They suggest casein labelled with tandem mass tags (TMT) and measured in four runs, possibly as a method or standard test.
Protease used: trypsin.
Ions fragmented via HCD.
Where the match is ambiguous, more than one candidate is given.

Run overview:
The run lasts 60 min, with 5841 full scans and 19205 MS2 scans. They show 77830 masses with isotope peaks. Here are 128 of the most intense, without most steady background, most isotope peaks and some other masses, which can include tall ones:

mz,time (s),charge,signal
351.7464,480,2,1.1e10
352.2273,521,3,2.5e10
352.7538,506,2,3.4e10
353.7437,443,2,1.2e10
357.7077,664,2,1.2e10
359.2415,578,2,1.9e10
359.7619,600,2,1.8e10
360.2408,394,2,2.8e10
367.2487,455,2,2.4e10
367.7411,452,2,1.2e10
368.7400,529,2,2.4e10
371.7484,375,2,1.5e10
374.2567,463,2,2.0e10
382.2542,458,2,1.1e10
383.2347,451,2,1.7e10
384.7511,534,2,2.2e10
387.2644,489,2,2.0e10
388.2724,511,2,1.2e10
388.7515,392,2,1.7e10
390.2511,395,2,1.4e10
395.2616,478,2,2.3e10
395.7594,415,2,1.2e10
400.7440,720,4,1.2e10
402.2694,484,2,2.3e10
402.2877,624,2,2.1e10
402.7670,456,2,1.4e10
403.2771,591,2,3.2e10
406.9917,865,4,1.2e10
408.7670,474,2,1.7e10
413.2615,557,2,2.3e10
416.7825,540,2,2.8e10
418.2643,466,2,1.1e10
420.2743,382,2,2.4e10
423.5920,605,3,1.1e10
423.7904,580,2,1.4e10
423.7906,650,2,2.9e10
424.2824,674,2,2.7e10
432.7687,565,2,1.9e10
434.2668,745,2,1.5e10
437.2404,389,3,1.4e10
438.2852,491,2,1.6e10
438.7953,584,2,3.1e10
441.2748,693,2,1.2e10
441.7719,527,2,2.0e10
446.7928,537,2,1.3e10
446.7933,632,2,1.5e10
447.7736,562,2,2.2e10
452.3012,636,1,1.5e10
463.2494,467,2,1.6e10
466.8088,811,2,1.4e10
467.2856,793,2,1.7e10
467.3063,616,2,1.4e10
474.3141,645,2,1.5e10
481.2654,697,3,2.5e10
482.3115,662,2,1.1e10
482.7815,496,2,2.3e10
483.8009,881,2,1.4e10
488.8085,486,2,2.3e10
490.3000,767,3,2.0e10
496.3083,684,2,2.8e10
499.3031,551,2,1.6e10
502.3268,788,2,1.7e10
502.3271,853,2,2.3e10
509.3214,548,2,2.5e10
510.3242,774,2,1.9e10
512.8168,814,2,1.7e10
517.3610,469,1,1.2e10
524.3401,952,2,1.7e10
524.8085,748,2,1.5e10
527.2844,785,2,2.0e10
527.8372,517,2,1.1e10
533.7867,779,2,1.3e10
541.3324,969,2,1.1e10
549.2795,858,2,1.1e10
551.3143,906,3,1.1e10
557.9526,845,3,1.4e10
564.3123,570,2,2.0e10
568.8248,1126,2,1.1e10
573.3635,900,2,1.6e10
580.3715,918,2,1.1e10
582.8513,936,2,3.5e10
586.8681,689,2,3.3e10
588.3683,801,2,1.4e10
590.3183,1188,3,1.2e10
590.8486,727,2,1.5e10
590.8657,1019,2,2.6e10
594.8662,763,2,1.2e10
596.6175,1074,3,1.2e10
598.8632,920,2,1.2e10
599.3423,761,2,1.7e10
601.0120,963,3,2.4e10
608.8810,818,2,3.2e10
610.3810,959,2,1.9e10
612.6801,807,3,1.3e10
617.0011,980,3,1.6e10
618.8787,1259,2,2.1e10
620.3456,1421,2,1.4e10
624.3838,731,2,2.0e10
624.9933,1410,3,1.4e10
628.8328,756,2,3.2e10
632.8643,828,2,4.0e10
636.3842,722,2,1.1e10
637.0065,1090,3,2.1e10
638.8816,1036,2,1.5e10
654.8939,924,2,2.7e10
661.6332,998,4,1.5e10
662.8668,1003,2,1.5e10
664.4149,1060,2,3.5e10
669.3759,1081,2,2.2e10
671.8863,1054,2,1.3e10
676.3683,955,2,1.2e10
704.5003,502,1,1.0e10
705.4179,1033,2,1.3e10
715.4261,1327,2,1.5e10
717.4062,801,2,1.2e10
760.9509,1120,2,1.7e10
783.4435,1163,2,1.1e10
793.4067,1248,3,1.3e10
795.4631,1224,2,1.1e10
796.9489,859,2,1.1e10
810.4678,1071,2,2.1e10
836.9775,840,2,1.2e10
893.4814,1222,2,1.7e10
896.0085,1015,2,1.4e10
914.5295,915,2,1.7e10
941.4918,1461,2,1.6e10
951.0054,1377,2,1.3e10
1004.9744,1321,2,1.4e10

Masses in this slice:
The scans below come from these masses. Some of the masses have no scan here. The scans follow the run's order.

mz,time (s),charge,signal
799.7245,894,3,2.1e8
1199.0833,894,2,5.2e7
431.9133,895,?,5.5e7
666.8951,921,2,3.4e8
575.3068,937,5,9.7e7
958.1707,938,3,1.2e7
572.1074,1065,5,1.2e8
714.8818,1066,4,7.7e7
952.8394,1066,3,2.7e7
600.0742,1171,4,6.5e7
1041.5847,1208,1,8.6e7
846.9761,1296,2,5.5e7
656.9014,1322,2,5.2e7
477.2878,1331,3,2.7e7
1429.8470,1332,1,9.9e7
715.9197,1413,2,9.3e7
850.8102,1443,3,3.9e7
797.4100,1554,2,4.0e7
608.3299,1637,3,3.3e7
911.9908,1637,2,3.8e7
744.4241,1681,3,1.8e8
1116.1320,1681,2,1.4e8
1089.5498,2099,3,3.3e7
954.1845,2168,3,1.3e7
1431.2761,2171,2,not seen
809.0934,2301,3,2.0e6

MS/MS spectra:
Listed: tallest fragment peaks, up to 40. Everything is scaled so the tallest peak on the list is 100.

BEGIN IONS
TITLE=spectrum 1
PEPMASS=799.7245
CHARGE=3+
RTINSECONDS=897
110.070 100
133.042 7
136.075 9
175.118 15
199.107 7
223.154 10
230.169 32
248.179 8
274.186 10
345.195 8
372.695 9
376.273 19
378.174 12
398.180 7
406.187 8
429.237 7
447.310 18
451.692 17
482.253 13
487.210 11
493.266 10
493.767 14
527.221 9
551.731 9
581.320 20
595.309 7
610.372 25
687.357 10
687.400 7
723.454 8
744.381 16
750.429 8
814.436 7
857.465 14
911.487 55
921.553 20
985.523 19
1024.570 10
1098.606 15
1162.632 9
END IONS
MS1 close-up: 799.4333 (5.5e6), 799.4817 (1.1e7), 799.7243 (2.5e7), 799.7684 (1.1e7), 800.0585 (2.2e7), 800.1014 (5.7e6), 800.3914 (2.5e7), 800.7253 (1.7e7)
Annotated peaks: 376.273 (y1 +K[+229.1629]) | 447.310 (y2 +A) | 610.372 (y3 +Y) | 723.454 (y4 +I) | 921.553 (y6 +PT) | 595.309 (b3 +[+229.1629]-HNN) | 378.174 (b4^2 +C[+57.0215]) | 451.692 (b5^2 +M[+15.9949]) | 487.210 (b6^2 +A) | 551.731 (b7^2 +E) | 199.107 (int. TP) | 110.070 (H immonium) | 133.042 (C(cam) immonium) | 136.075 (Y immonium) | 230.169 (tag ion)
ID: [+229.1629]-HNNC[+57.0215]M[+15.9949]AEC[+57.0215]LTPTIYAK[+229.1629] (0.99)

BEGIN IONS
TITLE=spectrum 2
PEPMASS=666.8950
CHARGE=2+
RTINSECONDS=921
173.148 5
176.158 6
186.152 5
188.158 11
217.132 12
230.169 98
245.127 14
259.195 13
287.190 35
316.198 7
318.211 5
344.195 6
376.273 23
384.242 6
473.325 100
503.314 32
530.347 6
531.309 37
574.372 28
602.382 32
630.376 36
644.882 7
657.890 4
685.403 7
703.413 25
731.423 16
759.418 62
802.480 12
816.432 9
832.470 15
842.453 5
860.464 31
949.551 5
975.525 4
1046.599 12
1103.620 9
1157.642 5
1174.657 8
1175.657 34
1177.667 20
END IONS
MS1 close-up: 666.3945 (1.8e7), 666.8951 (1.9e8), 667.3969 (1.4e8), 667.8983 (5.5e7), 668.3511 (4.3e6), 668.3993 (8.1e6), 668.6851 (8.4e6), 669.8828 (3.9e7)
Annotated peaks: 376.273 (y1 +K[+229.1629]) | 473.325 (y2 +P) | 574.372 (y3 +T) | 703.413 (y4 +E) | 802.480 (y5 +V) | 949.551 (y6 +F) | 1046.599 (y7 +P) | 287.190 (b1 +[+229.1629]-G) | 384.242 (b2 +P) | 531.309 (b3 +F) | 630.376 (b4 +V) | 759.418 (b5 +E) | 860.464 (b6 +T) | 685.403 (y4-H2O) | 842.453 (b6-H2O) | 259.195 (a1) | 503.314 (a3) | 602.382 (a4) | 731.423 (a5) | 832.470 (a6) | 657.890 (precursor-H2O^2) | 217.132 (int. PF-CO) | 245.127 (int. PF) | 344.195 (int. PFV) | 230.169 (tag ion)
ID: [+229.1629]-GPFVETPK[+229.1629] (0.99)

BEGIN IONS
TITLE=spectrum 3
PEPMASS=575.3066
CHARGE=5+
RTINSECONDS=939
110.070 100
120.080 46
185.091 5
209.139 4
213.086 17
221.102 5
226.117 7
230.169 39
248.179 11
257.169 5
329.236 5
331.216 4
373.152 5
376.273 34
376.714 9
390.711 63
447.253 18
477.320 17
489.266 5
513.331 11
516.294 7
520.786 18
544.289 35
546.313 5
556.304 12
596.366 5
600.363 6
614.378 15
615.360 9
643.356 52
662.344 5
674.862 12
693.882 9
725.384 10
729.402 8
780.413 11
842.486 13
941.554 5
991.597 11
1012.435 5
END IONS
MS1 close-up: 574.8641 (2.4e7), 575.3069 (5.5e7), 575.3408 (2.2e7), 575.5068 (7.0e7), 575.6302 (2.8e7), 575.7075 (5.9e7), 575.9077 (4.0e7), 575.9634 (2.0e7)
Annotated peaks: 376.273 (y1 +K[+229.1629]) | 477.320 (y2 +T) | 614.378 (y3 +H) | 729.402 (y4 +D) | 842.486 (y5 +I) | 941.554 (y6 +V) | 544.289 (b4) | 643.356 (b5 +V) | 780.413 (b6 +H) | 390.711 (b6^2) | 447.253 (b7^2 +I) | 520.786 (b8^2 +F) | 556.304 (b9^2 +A) | 662.344 (b11^2 +PD) | 596.366 (y3-H2O) | 516.294 (a4) | 615.360 (a5) | 185.091 (int. PD-CO) | 213.086 (int. PD) | 226.117 (int. PQ) | 373.152 (int. PQM[+15.9949]) | 110.070 (H immonium) | 120.080 (F immonium) | 230.169 (tag ion)
ID: [+229.1629]-GGAEVHIFAPDVPQM[+15.9949]HVIDHTK[+229.1629] (0.99)

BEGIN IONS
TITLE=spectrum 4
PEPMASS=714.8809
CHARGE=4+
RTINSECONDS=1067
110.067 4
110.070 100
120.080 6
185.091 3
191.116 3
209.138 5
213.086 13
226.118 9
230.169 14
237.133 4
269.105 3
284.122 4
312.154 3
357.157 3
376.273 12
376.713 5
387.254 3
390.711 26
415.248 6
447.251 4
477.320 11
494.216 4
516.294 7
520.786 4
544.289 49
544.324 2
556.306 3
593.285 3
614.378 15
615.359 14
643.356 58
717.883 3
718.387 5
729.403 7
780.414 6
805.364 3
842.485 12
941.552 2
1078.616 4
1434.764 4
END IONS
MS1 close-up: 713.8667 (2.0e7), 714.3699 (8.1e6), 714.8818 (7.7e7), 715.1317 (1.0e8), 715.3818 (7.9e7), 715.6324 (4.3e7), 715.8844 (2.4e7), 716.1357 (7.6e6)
Against scan 3, this peptide measures about 16.00 Da lighter. Recurring here: scan 3's b8^2, b9^2, y1, y2, y3, y4, y5 and y6.
Annotated peaks: 376.273 (y1 +K[+229.1629]) | 477.320 (y2 +T) | 614.378 (y3 +H) | 729.403 (y4 +D) | 842.485 (y5 +I) | 941.552 (y6 +V) | 1078.616 (y7 +H) | 1434.764 (y10 +PQM) | 717.883 (y10^2) | 415.248 (b3 +[+229.1629]-GGA) | 544.289 (b4 +E) | 643.356 (b5 +V) | 780.414 (b6 +H) | 390.711 (b6^2) | 447.251 (b7^2 +I) | 520.786 (b8^2 +F) | 556.306 (b9^2 +A) | 387.254 (a3) | 516.294 (a4) | 615.359 (a5) | 185.091 (int. PD-CO) | 209.138 (int. VH-CO) | 213.086 (int. PD) | 226.118 (int. PQ) | 237.133 (int. VH) | 269.105 (int. MH) | 284.122 (int. APD) | 312.154 (int. PDV) | 357.157 (int. PQM) | 494.216 (int. PQMH) | 593.285 (int. PQMHV) | 110.070 (H immonium) | 120.080 (F immonium) | 230.169 (tag ion) | 718.387 (y10^2 isotope)
ID: [+229.1629]-GGAEVHIFAPDVPQMHVIDHTK[+229.1629] (0.99)

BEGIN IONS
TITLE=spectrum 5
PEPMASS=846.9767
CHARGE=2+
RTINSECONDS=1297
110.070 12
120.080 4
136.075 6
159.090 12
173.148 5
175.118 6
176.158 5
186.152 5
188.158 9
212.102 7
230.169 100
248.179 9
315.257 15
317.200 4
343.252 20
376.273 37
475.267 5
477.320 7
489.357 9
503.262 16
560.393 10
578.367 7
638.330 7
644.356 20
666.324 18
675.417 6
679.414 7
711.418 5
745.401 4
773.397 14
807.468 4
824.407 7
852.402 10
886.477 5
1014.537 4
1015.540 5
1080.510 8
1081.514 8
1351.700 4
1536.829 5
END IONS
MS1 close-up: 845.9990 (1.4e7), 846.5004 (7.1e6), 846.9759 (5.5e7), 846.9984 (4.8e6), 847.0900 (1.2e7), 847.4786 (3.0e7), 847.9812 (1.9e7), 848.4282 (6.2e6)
Annotated peaks: 376.273 (y1 +K[+229.1629]) | 477.320 (y2 +T) | 578.367 (y3 +T) | 679.414 (y4 +T) | 807.468 (y5 +Q) | 343.252 (b1 +[+229.1629]-L) | 644.356 (b3 +WD) | 773.397 (b4 +E) | 886.477 (b5 +L) | 1014.537 (b6 +Q) | 315.257 (a1) | 745.401 (a4) | 159.090 (W immonium) | 230.169 (tag ion) | 1015.540 (b6 isotope)
ID: [+229.1629]-LWDELQTTTK[+229.1629] (0.99)

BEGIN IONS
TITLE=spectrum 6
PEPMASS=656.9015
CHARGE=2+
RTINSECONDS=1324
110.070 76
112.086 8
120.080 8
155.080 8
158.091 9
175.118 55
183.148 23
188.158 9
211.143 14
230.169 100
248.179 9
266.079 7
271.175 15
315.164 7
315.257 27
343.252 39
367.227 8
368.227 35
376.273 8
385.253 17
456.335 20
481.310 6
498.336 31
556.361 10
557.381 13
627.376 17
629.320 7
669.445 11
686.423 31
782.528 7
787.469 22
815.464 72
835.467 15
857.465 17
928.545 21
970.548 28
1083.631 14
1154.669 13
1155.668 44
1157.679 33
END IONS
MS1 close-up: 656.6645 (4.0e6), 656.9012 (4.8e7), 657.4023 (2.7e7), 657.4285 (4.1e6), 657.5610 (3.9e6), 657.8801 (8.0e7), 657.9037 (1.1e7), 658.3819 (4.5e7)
Annotated peaks: 175.118 (y1 +R) | 385.253 (y3 +PL) | 498.336 (y4 +L) | 627.376 (y5 +E) | 857.465 (y7 +TE) | 970.548 (y8 +L) | 343.252 (b1 +[+229.1629]-L) | 456.335 (b2 +L) | 557.381 (b3 +T) | 686.423 (b4 +E) | 815.464 (b5 +E) | 928.545 (b6 +L) | 158.091 (y1-NH3) | 271.175 (y2-NH3) | 368.227 (y3-NH3) | 481.310 (y4-NH3) | 315.257 (a1) | 787.469 (a5) | 183.148 (int. LP-CO) | 211.143 (int. LP) | 112.086 (R-NH3 immonium) | 230.169 (tag ion)
ID: [+229.1629]-LLTEELPLR (0.99)

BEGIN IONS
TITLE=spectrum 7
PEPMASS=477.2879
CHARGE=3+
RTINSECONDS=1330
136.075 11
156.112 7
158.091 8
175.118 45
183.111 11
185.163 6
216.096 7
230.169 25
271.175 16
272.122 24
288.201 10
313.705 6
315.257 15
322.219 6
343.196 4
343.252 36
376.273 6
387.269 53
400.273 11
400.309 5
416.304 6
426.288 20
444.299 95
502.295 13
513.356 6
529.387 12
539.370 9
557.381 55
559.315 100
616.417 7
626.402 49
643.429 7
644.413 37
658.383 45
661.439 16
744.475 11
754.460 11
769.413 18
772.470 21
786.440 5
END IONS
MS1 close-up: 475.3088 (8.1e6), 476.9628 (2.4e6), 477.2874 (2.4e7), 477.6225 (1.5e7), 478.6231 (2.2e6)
Annotated peaks: 175.118 (y1 +R) | 288.201 (y2 +L) | 387.269 (y3 +V) | 502.295 (y4 +D) | 559.315 (y5 +G) | 658.383 (y6 +V) | 786.440 (y7 +Q) | 343.252 (b1 +[+229.1629]-I) | 444.299 (b2 +T) | 557.381 (b3 +L) | 644.413 (b4 +S) | 772.470 (b5 +Q) | 158.091 (y1-NH3) | 271.175 (y2-NH3) | 769.413 (y7-NH3) | 426.288 (b2-H2O) | 539.370 (b3-H2O) | 626.402 (b4-H2O) | 754.460 (b5-H2O) | 315.257 (a1) | 416.304 (a2) | 529.387 (a3) | 616.417 (a4) | 744.475 (a5) | 216.096 (int. SQ) | 272.122 (int. VGD) | 230.169 (tag ion)
ID: [+229.1629]-ITLSQVGDVLR (0.99)

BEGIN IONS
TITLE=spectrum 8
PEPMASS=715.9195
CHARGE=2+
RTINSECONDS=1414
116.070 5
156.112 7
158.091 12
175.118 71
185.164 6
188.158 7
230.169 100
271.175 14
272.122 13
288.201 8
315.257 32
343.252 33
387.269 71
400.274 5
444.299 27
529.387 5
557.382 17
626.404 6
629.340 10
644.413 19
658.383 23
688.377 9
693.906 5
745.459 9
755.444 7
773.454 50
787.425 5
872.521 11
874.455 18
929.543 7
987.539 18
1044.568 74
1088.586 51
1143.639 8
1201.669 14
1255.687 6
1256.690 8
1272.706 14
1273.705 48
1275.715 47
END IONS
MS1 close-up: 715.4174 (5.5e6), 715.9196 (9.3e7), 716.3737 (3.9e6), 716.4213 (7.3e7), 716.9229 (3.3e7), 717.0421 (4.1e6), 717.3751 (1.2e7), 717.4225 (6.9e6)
Compared with scan 7, the neutral mass is about 0.98 Da heavier. Shared peaks include scan 7's b1, b2, b3, b4, y1, y2, y3 and y6. Shifted by that mass: that scan's b5 to 773.454, y7 to 787.425.
Annotated peaks: 175.118 (y1 +R) | 288.201 (y2 +L) | 387.269 (y3 +V) | 658.383 (y6 +VGD) | 787.425 (y7 +Q[+0.9840]) | 874.455 (y8 +S) | 987.539 (y9 +L) | 1088.586 (y10 +T) | 343.252 (b1 +[+229.1629]-I) | 444.299 (b2 +T) | 557.382 (b3 +L) | 644.413 (b4 +S) | 773.454 (b5 +Q[+0.9840]) | 872.521 (b6 +V) | 929.543 (b7 +G) | 1044.568 (b8 +D) | 1143.639 (b9 +V) | 158.091 (y1-NH3) | 271.175 (y2-NH3) | 626.404 (b4-H2O) | 755.444 (b5-H2O) | 315.257 (a1) | 529.387 (a3) | 745.459 (a5) | 272.122 (int. VGD) | 230.169 (tag ion)
ID: [+229.1629]-ITLSQ[+0.9840]VGDVLR (0.99)

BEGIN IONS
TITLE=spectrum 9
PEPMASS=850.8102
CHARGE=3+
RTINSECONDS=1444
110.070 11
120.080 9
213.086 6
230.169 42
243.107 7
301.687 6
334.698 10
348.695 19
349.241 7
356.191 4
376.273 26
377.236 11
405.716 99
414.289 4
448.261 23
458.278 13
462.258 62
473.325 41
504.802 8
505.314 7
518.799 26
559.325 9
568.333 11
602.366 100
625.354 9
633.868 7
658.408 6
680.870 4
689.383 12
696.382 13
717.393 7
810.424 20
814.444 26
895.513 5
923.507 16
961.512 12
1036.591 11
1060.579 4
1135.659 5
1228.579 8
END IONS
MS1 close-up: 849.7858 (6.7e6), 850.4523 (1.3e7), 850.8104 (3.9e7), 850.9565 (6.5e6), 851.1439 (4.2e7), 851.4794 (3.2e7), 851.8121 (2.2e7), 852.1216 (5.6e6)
Annotated peaks: 376.273 (y1 +K[+229.1629]) | 505.314 (y2 +E) | 602.366 (y3 +P) | 301.687 (y3^2) | 717.393 (y4 +D) | 814.444 (y5 +P) | 961.512 (y6 +F) | 1060.579 (y7 +V) | 458.278 (b2 +[+229.1629]-ID) | 559.325 (b3 +T) | 696.382 (b4 +H) | 348.695 (b4^2) | 810.424 (b5 +N) | 405.716 (b5^2) | 923.507 (b6 +I) | 462.258 (b6^2) | 1036.591 (b7 +I) | 518.799 (b7^2) | 1135.659 (b8 +V) | 568.333 (b8^2) | 625.354 (b9^2 +N) | 689.383 (b10^2 +Q) | 680.870 (b10-NH3^2) | 895.513 (a6) | 213.086 (int. PD) | 243.107 (int. NQ) | 356.191 (int. NQL) | 110.070 (H immonium) | 120.080 (F immonium) | 230.169 (tag ion)
ID: [+229.1629]-IDTHNIIVNQLVFPDPEK[+229.1629] (0.99)

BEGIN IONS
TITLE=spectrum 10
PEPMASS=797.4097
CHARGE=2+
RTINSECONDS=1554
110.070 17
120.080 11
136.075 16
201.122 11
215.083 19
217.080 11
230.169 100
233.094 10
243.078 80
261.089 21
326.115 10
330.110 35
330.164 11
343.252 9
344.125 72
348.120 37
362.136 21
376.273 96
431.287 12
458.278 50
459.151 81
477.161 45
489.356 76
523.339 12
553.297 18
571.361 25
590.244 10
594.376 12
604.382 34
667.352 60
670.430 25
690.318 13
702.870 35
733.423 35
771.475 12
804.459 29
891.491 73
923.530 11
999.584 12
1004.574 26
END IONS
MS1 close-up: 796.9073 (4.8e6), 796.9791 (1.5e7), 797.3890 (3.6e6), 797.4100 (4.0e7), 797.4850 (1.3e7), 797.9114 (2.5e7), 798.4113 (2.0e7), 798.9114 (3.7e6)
Annotated peaks: 376.273 (y1 +K[+229.1629]) | 489.356 (y2 +I) | 604.382 (y3 +D) | 733.423 (y4 +E) | 804.459 (y5 +A) | 891.491 (y6 +S) | 1004.574 (y7 +L) | 261.089 (b2 +[+42.0106]-SM) | 362.136 (b3 +T) | 477.161 (b4 +D) | 590.244 (b5 +L) | 243.078 (b2-H2O) | 344.125 (b3-H2O) | 459.151 (b4-H2O) | 233.094 (a2) | 201.122 (int. LS) | 217.080 (int. TD) | 330.110 (int. MTD-H2O) | 330.164 (int. TDL) | 348.120 (int. MTD) | 230.169 (tag ion)
ID: [+42.0106]-SMTDLLSAEDIK[+229.1629] (0.99)

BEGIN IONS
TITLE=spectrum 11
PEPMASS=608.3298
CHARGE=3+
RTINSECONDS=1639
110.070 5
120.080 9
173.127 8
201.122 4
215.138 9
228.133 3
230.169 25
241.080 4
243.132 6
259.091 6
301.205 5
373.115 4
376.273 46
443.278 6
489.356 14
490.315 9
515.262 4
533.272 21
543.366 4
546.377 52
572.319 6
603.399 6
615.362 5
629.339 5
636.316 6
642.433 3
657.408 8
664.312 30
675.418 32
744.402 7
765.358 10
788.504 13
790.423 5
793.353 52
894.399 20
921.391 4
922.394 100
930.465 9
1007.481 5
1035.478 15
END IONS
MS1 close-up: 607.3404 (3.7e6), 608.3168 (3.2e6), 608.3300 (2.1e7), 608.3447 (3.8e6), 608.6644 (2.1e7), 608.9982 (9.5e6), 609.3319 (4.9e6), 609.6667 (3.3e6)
Annotated peaks: 376.273 (y1 +K[+229.1629]) | 489.356 (y2 +L) | 546.377 (y3 +G) | 675.418 (y4 +E) | 788.504 (y5 +L) | 533.272 (b3 +[+229.1629]-DST) | 664.312 (b4 +M) | 793.353 (b5 +E) | 922.394 (b6 +E) | 1035.478 (b7 +I) | 657.408 (y4-H2O) | 515.262 (b3-H2O) | 636.316 (a4) | 765.358 (a5) | 894.399 (a6) | 1007.481 (a7) | 215.138 (int. EI-CO) | 241.080 (int. EE-H2O) | 243.132 (int. EI) | 259.091 (int. EE) | 230.169 (tag ion)
ID: [+229.1629]-DSTMEEILEGLK[+229.1629] (0.99)

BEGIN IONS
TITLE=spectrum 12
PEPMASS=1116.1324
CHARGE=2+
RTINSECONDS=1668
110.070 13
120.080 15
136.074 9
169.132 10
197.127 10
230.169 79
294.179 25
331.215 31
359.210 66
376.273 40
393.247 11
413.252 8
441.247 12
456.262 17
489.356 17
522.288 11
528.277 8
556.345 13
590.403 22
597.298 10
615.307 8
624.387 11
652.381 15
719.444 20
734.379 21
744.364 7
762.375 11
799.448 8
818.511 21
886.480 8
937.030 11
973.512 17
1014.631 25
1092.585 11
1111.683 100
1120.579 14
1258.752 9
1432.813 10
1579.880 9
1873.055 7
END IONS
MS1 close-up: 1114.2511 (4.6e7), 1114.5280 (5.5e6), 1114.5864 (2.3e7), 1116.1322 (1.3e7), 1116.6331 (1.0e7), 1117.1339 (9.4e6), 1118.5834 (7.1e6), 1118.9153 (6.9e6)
Annotated peaks: 376.273 (y1 +K[+229.1629]) | 489.356 (y2 +L) | 590.403 (y3 +T) | 719.444 (y4 +E) | 818.511 (y5 +V) | 1014.631 (y7 +PV) | 1111.683 (y8 +P) | 556.345 (y8^2) | 1258.752 (y9 +F) | 1432.813 (y11 +SS) | 1579.880 (y12 +F) | 1873.055 (y15 +PPV) | 937.030 (y15^2) | 359.210 (b1 +[+229.1629]-E) | 456.262 (b2 +P) | 652.381 (b4 +PV) | 799.448 (b5 +F) | 886.480 (b6 +S) | 973.512 (b7 +S) | 1120.579 (b8 +F) | 331.215 (a1) | 624.387 (a4) | 1092.585 (a8) | 169.132 (int. PV-CO) | 197.127 (int. PV) | 294.179 (int. PPV) | 393.247 (int. PPVV) | 441.247 (int. PPVF) | 522.288 (int. PPVVE) | 528.277 (int. PPVFS) | 615.307 (int. PPVFSS) | 120.080 (F immonium) | 230.169 (tag ion)
ID: [+229.1629]-EPPVFSSFPPVVETLK[+229.1629] (0.99)

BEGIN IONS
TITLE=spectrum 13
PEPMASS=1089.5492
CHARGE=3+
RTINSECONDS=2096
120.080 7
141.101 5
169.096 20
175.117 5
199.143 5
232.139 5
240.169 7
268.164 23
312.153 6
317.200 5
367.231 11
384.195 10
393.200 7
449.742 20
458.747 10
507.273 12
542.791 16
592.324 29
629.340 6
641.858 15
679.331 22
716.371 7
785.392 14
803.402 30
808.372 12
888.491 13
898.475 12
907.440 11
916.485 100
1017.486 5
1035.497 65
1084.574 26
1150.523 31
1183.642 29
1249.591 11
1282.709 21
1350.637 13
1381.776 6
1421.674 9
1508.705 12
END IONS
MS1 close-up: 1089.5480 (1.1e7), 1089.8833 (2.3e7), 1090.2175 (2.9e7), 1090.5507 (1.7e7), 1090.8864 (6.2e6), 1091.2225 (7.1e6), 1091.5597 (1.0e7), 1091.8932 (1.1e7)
Annotated peaks: 175.117 (y1 +R) | 232.139 (y2 +G) | 679.331 (y7) | 808.372 (y8 +E) | 907.440 (y9 +V) | 1035.497 (y11 +GA) | 1150.523 (y12 +N[+0.9840]) | 1249.591 (y13 +V) | 1350.637 (y14 +T) | 1421.674 (y15 +A) | 1508.705 (y16 +S) | 317.200 (b1 +[+229.1629]-S) | 629.340 (b4 +PSQ) | 716.371 (b5 +S) | 803.402 (b6 +S) | 916.485 (b7 +L) | 1084.574 (b9 +PA) | 1183.642 (b10 +V) | 1282.709 (b11 +V) | 1381.776 (b12 +V) | 1017.486 (y11-H2O) | 785.392 (b6-H2O) | 898.475 (b7-H2O) | 888.491 (a7) | 141.101 (int. PA-CO) | 169.096 (int. PA) | 199.143 (int. VV) | 268.164 (int. PAV) | 367.231 (int. PAVV) | 120.080 (F immonium)
ID: [+229.1629]-SPSQSSLPAVVVETFSATVN[+0.9840]GAVEGSTTTGR (0.99)

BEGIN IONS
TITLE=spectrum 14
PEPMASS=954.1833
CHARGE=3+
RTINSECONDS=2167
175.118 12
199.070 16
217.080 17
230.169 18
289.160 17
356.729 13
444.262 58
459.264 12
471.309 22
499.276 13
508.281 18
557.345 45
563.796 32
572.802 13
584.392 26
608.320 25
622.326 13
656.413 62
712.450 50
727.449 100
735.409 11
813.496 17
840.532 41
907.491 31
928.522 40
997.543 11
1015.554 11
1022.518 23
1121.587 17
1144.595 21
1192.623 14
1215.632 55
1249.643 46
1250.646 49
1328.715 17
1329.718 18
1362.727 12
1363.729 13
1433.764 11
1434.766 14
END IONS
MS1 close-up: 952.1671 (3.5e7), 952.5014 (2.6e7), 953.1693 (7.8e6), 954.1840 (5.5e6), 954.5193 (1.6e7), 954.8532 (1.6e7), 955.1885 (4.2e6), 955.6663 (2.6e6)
Annotated peaks: 175.118 (y1 +R) | 289.160 (y3 +GG) | 459.264 (y5 +AV) | 622.326 (y6 +Y) | 735.409 (y7 +L) | 907.491 (y9 +TA) | 1022.518 (y10 +D) | 1121.587 (y11 +V) | 1192.623 (y12 +A) | 1249.643 (y13 +G) | 1362.727 (y14 +L) | 1433.764 (y15 +A) | 471.309 (b2 +[+229.1629]-LQ) | 584.392 (b3 +L) | 712.450 (b4 +Q) | 813.496 (b5 +T) | 928.522 (b6 +D) | 1015.554 (b7 +S) | 1144.595 (b8 +E) | 1215.632 (b9 +A) | 1328.715 (b10 +L) | 1250.646 (y25-H2O^2) | 997.543 (b7-H2O) | 199.070 (int. TD-H2O) | 217.080 (int. TD) | 230.169 (tag ion) | 1329.718 (b10 isotope) | 1363.729 (y14 isotope) | 1434.766 (y15 isotope)
ID: [+229.1629]-LQLQTDSEALVALGAVDTALYAVGGR (0.99)

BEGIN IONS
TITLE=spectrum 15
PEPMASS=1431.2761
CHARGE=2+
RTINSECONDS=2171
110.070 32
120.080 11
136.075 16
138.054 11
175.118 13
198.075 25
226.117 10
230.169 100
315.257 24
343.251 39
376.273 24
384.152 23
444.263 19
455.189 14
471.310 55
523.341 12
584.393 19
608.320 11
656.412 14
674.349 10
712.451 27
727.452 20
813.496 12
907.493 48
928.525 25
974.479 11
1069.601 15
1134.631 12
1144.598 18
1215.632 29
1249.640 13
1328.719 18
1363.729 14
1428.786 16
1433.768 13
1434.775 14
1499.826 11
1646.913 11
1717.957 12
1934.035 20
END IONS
Annotated peaks: 175.118 (y1 +R) | 907.493 (y9) | 1249.640 (y13) | 1433.768 (y15 +AL) | 343.251 (b1 +[+229.1629]-L) | 471.310 (b2 +Q) | 584.393 (b3 +L) | 712.451 (b4 +Q) | 813.496 (b5 +T) | 928.525 (b6 +D) | 1144.598 (b8 +SE) | 1215.632 (b9 +A) | 1328.719 (b10 +L) | 315.257 (a1) | 136.075 (Y immonium) | 230.169 (tag ion) | 1434.775 (y15 isotope)
ID: [+229.1629]-LQLQTDSEALVALGAVDTALYAVGGR selected as M+1 (0.99)

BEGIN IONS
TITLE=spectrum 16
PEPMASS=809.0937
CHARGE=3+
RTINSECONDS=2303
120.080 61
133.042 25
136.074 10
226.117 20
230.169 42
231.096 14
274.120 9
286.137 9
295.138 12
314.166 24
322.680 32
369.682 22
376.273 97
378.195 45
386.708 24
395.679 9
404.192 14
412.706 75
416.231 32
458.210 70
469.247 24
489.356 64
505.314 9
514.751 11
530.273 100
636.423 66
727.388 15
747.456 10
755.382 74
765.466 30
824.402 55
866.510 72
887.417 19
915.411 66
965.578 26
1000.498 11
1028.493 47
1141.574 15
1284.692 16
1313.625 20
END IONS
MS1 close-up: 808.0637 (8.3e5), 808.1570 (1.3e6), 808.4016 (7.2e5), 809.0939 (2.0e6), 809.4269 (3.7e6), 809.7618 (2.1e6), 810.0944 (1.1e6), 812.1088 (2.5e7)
Annotated peaks: 376.273 (y1 +K[+229.1629]) | 489.356 (y2 +L) | 636.423 (y3 +F) | 765.466 (y4 +E) | 866.510 (y5 +T) | 965.578 (y6 +V) | 1284.692 (y9 +GDF) | 416.231 (b2 +[+229.1629]-AD) | 530.273 (b3 +N) | 755.382 (b5 +PQ) | 915.411 (b6 +C[+57.0215]) | 1028.493 (b7 +L) | 1141.574 (b8 +L) | 1313.625 (b10 +GD) | 747.456 (y4-H2O) | 727.388 (a5) | 887.417 (a6) | 1000.498 (a7) | 226.117 (int. PQ) | 231.096 (int. TE) | 274.120 (int. C[+57.0215]L) | 286.137 (int. LGD) | 120.080 (F immonium) | 133.042 (C(cam) immonium) | 230.169 (tag ion)
ID: [+229.1629]-ADNPQC[+57.0215]LLGDFVTEFLK[+229.1629] (0.99)

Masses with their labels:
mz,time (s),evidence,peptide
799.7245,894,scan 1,[+229.1629]-HNNC[+57.0215]M[+15.9949]AEC[+57.0215]LTPTIYAK[+229.1629]
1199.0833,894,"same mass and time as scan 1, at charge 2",[+229.1629]-HNNC[+57.0215]M[+15.9949]AEC[+57.0215]LTPTIYAK[+229.1629]
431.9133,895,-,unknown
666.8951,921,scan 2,[+229.1629]-GPFVETPK[+229.1629]
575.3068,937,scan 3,[+229.1629]-GGAEVHIFAPDVPQM[+15.9949]HVIDHTK[+229.1629]
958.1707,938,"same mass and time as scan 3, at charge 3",[+229.1629]-GGAEVHIFAPDVPQM[+15.9949]HVIDHTK[+229.1629]
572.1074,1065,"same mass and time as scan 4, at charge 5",[+229.1629]-GGAEVHIFAPDVPQMHVIDHTK[+229.1629]
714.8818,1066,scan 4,[+229.1629]-GGAEVHIFAPDVPQMHVIDHTK[+229.1629]
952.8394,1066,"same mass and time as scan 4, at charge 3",[+229.1629]-GGAEVHIFAPDVPQMHVIDHTK[+229.1629]
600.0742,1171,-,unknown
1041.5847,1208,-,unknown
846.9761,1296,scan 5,[+229.1629]-LWDELQTTTK[+229.1629]
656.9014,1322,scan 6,[+229.1629]-LLTEELPLR
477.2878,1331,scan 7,[+229.1629]-ITLSQVGDVLR
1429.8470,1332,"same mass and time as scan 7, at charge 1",[+229.1629]-ITLSQVGDVLR
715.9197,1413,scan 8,[+229.1629]-ITLSQ[+0.9840]VGDVLR
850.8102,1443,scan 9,[+229.1629]-IDTHNIIVNQLVFPDPEK[+229.1629]
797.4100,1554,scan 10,[+42.0106]-SMTDLLSAEDIK[+229.1629]
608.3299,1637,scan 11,[+229.1629]-DSTMEEILEGLK[+229.1629]
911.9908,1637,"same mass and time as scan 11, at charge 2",[+229.1629]-DSTMEEILEGLK[+229.1629]
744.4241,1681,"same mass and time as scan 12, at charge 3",[+229.1629]-EPPVFSSFPPVVETLK[+229.1629]
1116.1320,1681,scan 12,[+229.1629]-EPPVFSSFPPVVETLK[+229.1629]
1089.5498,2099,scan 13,[+229.1629]-SPSQSSLPAVVVETFSATVN[+0.9840]GAVEGSTTTGR
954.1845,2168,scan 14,[+229.1629]-LQLQTDSEALVALGAVDTALYAVGGR
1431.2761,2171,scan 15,[+229.1629]-LQLQTDSEALVALGAVDTALYAVGGR selected as M+1
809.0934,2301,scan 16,[+229.1629]-ADNPQC[+57.0215]LLGDFVTEFLK[+229.1629]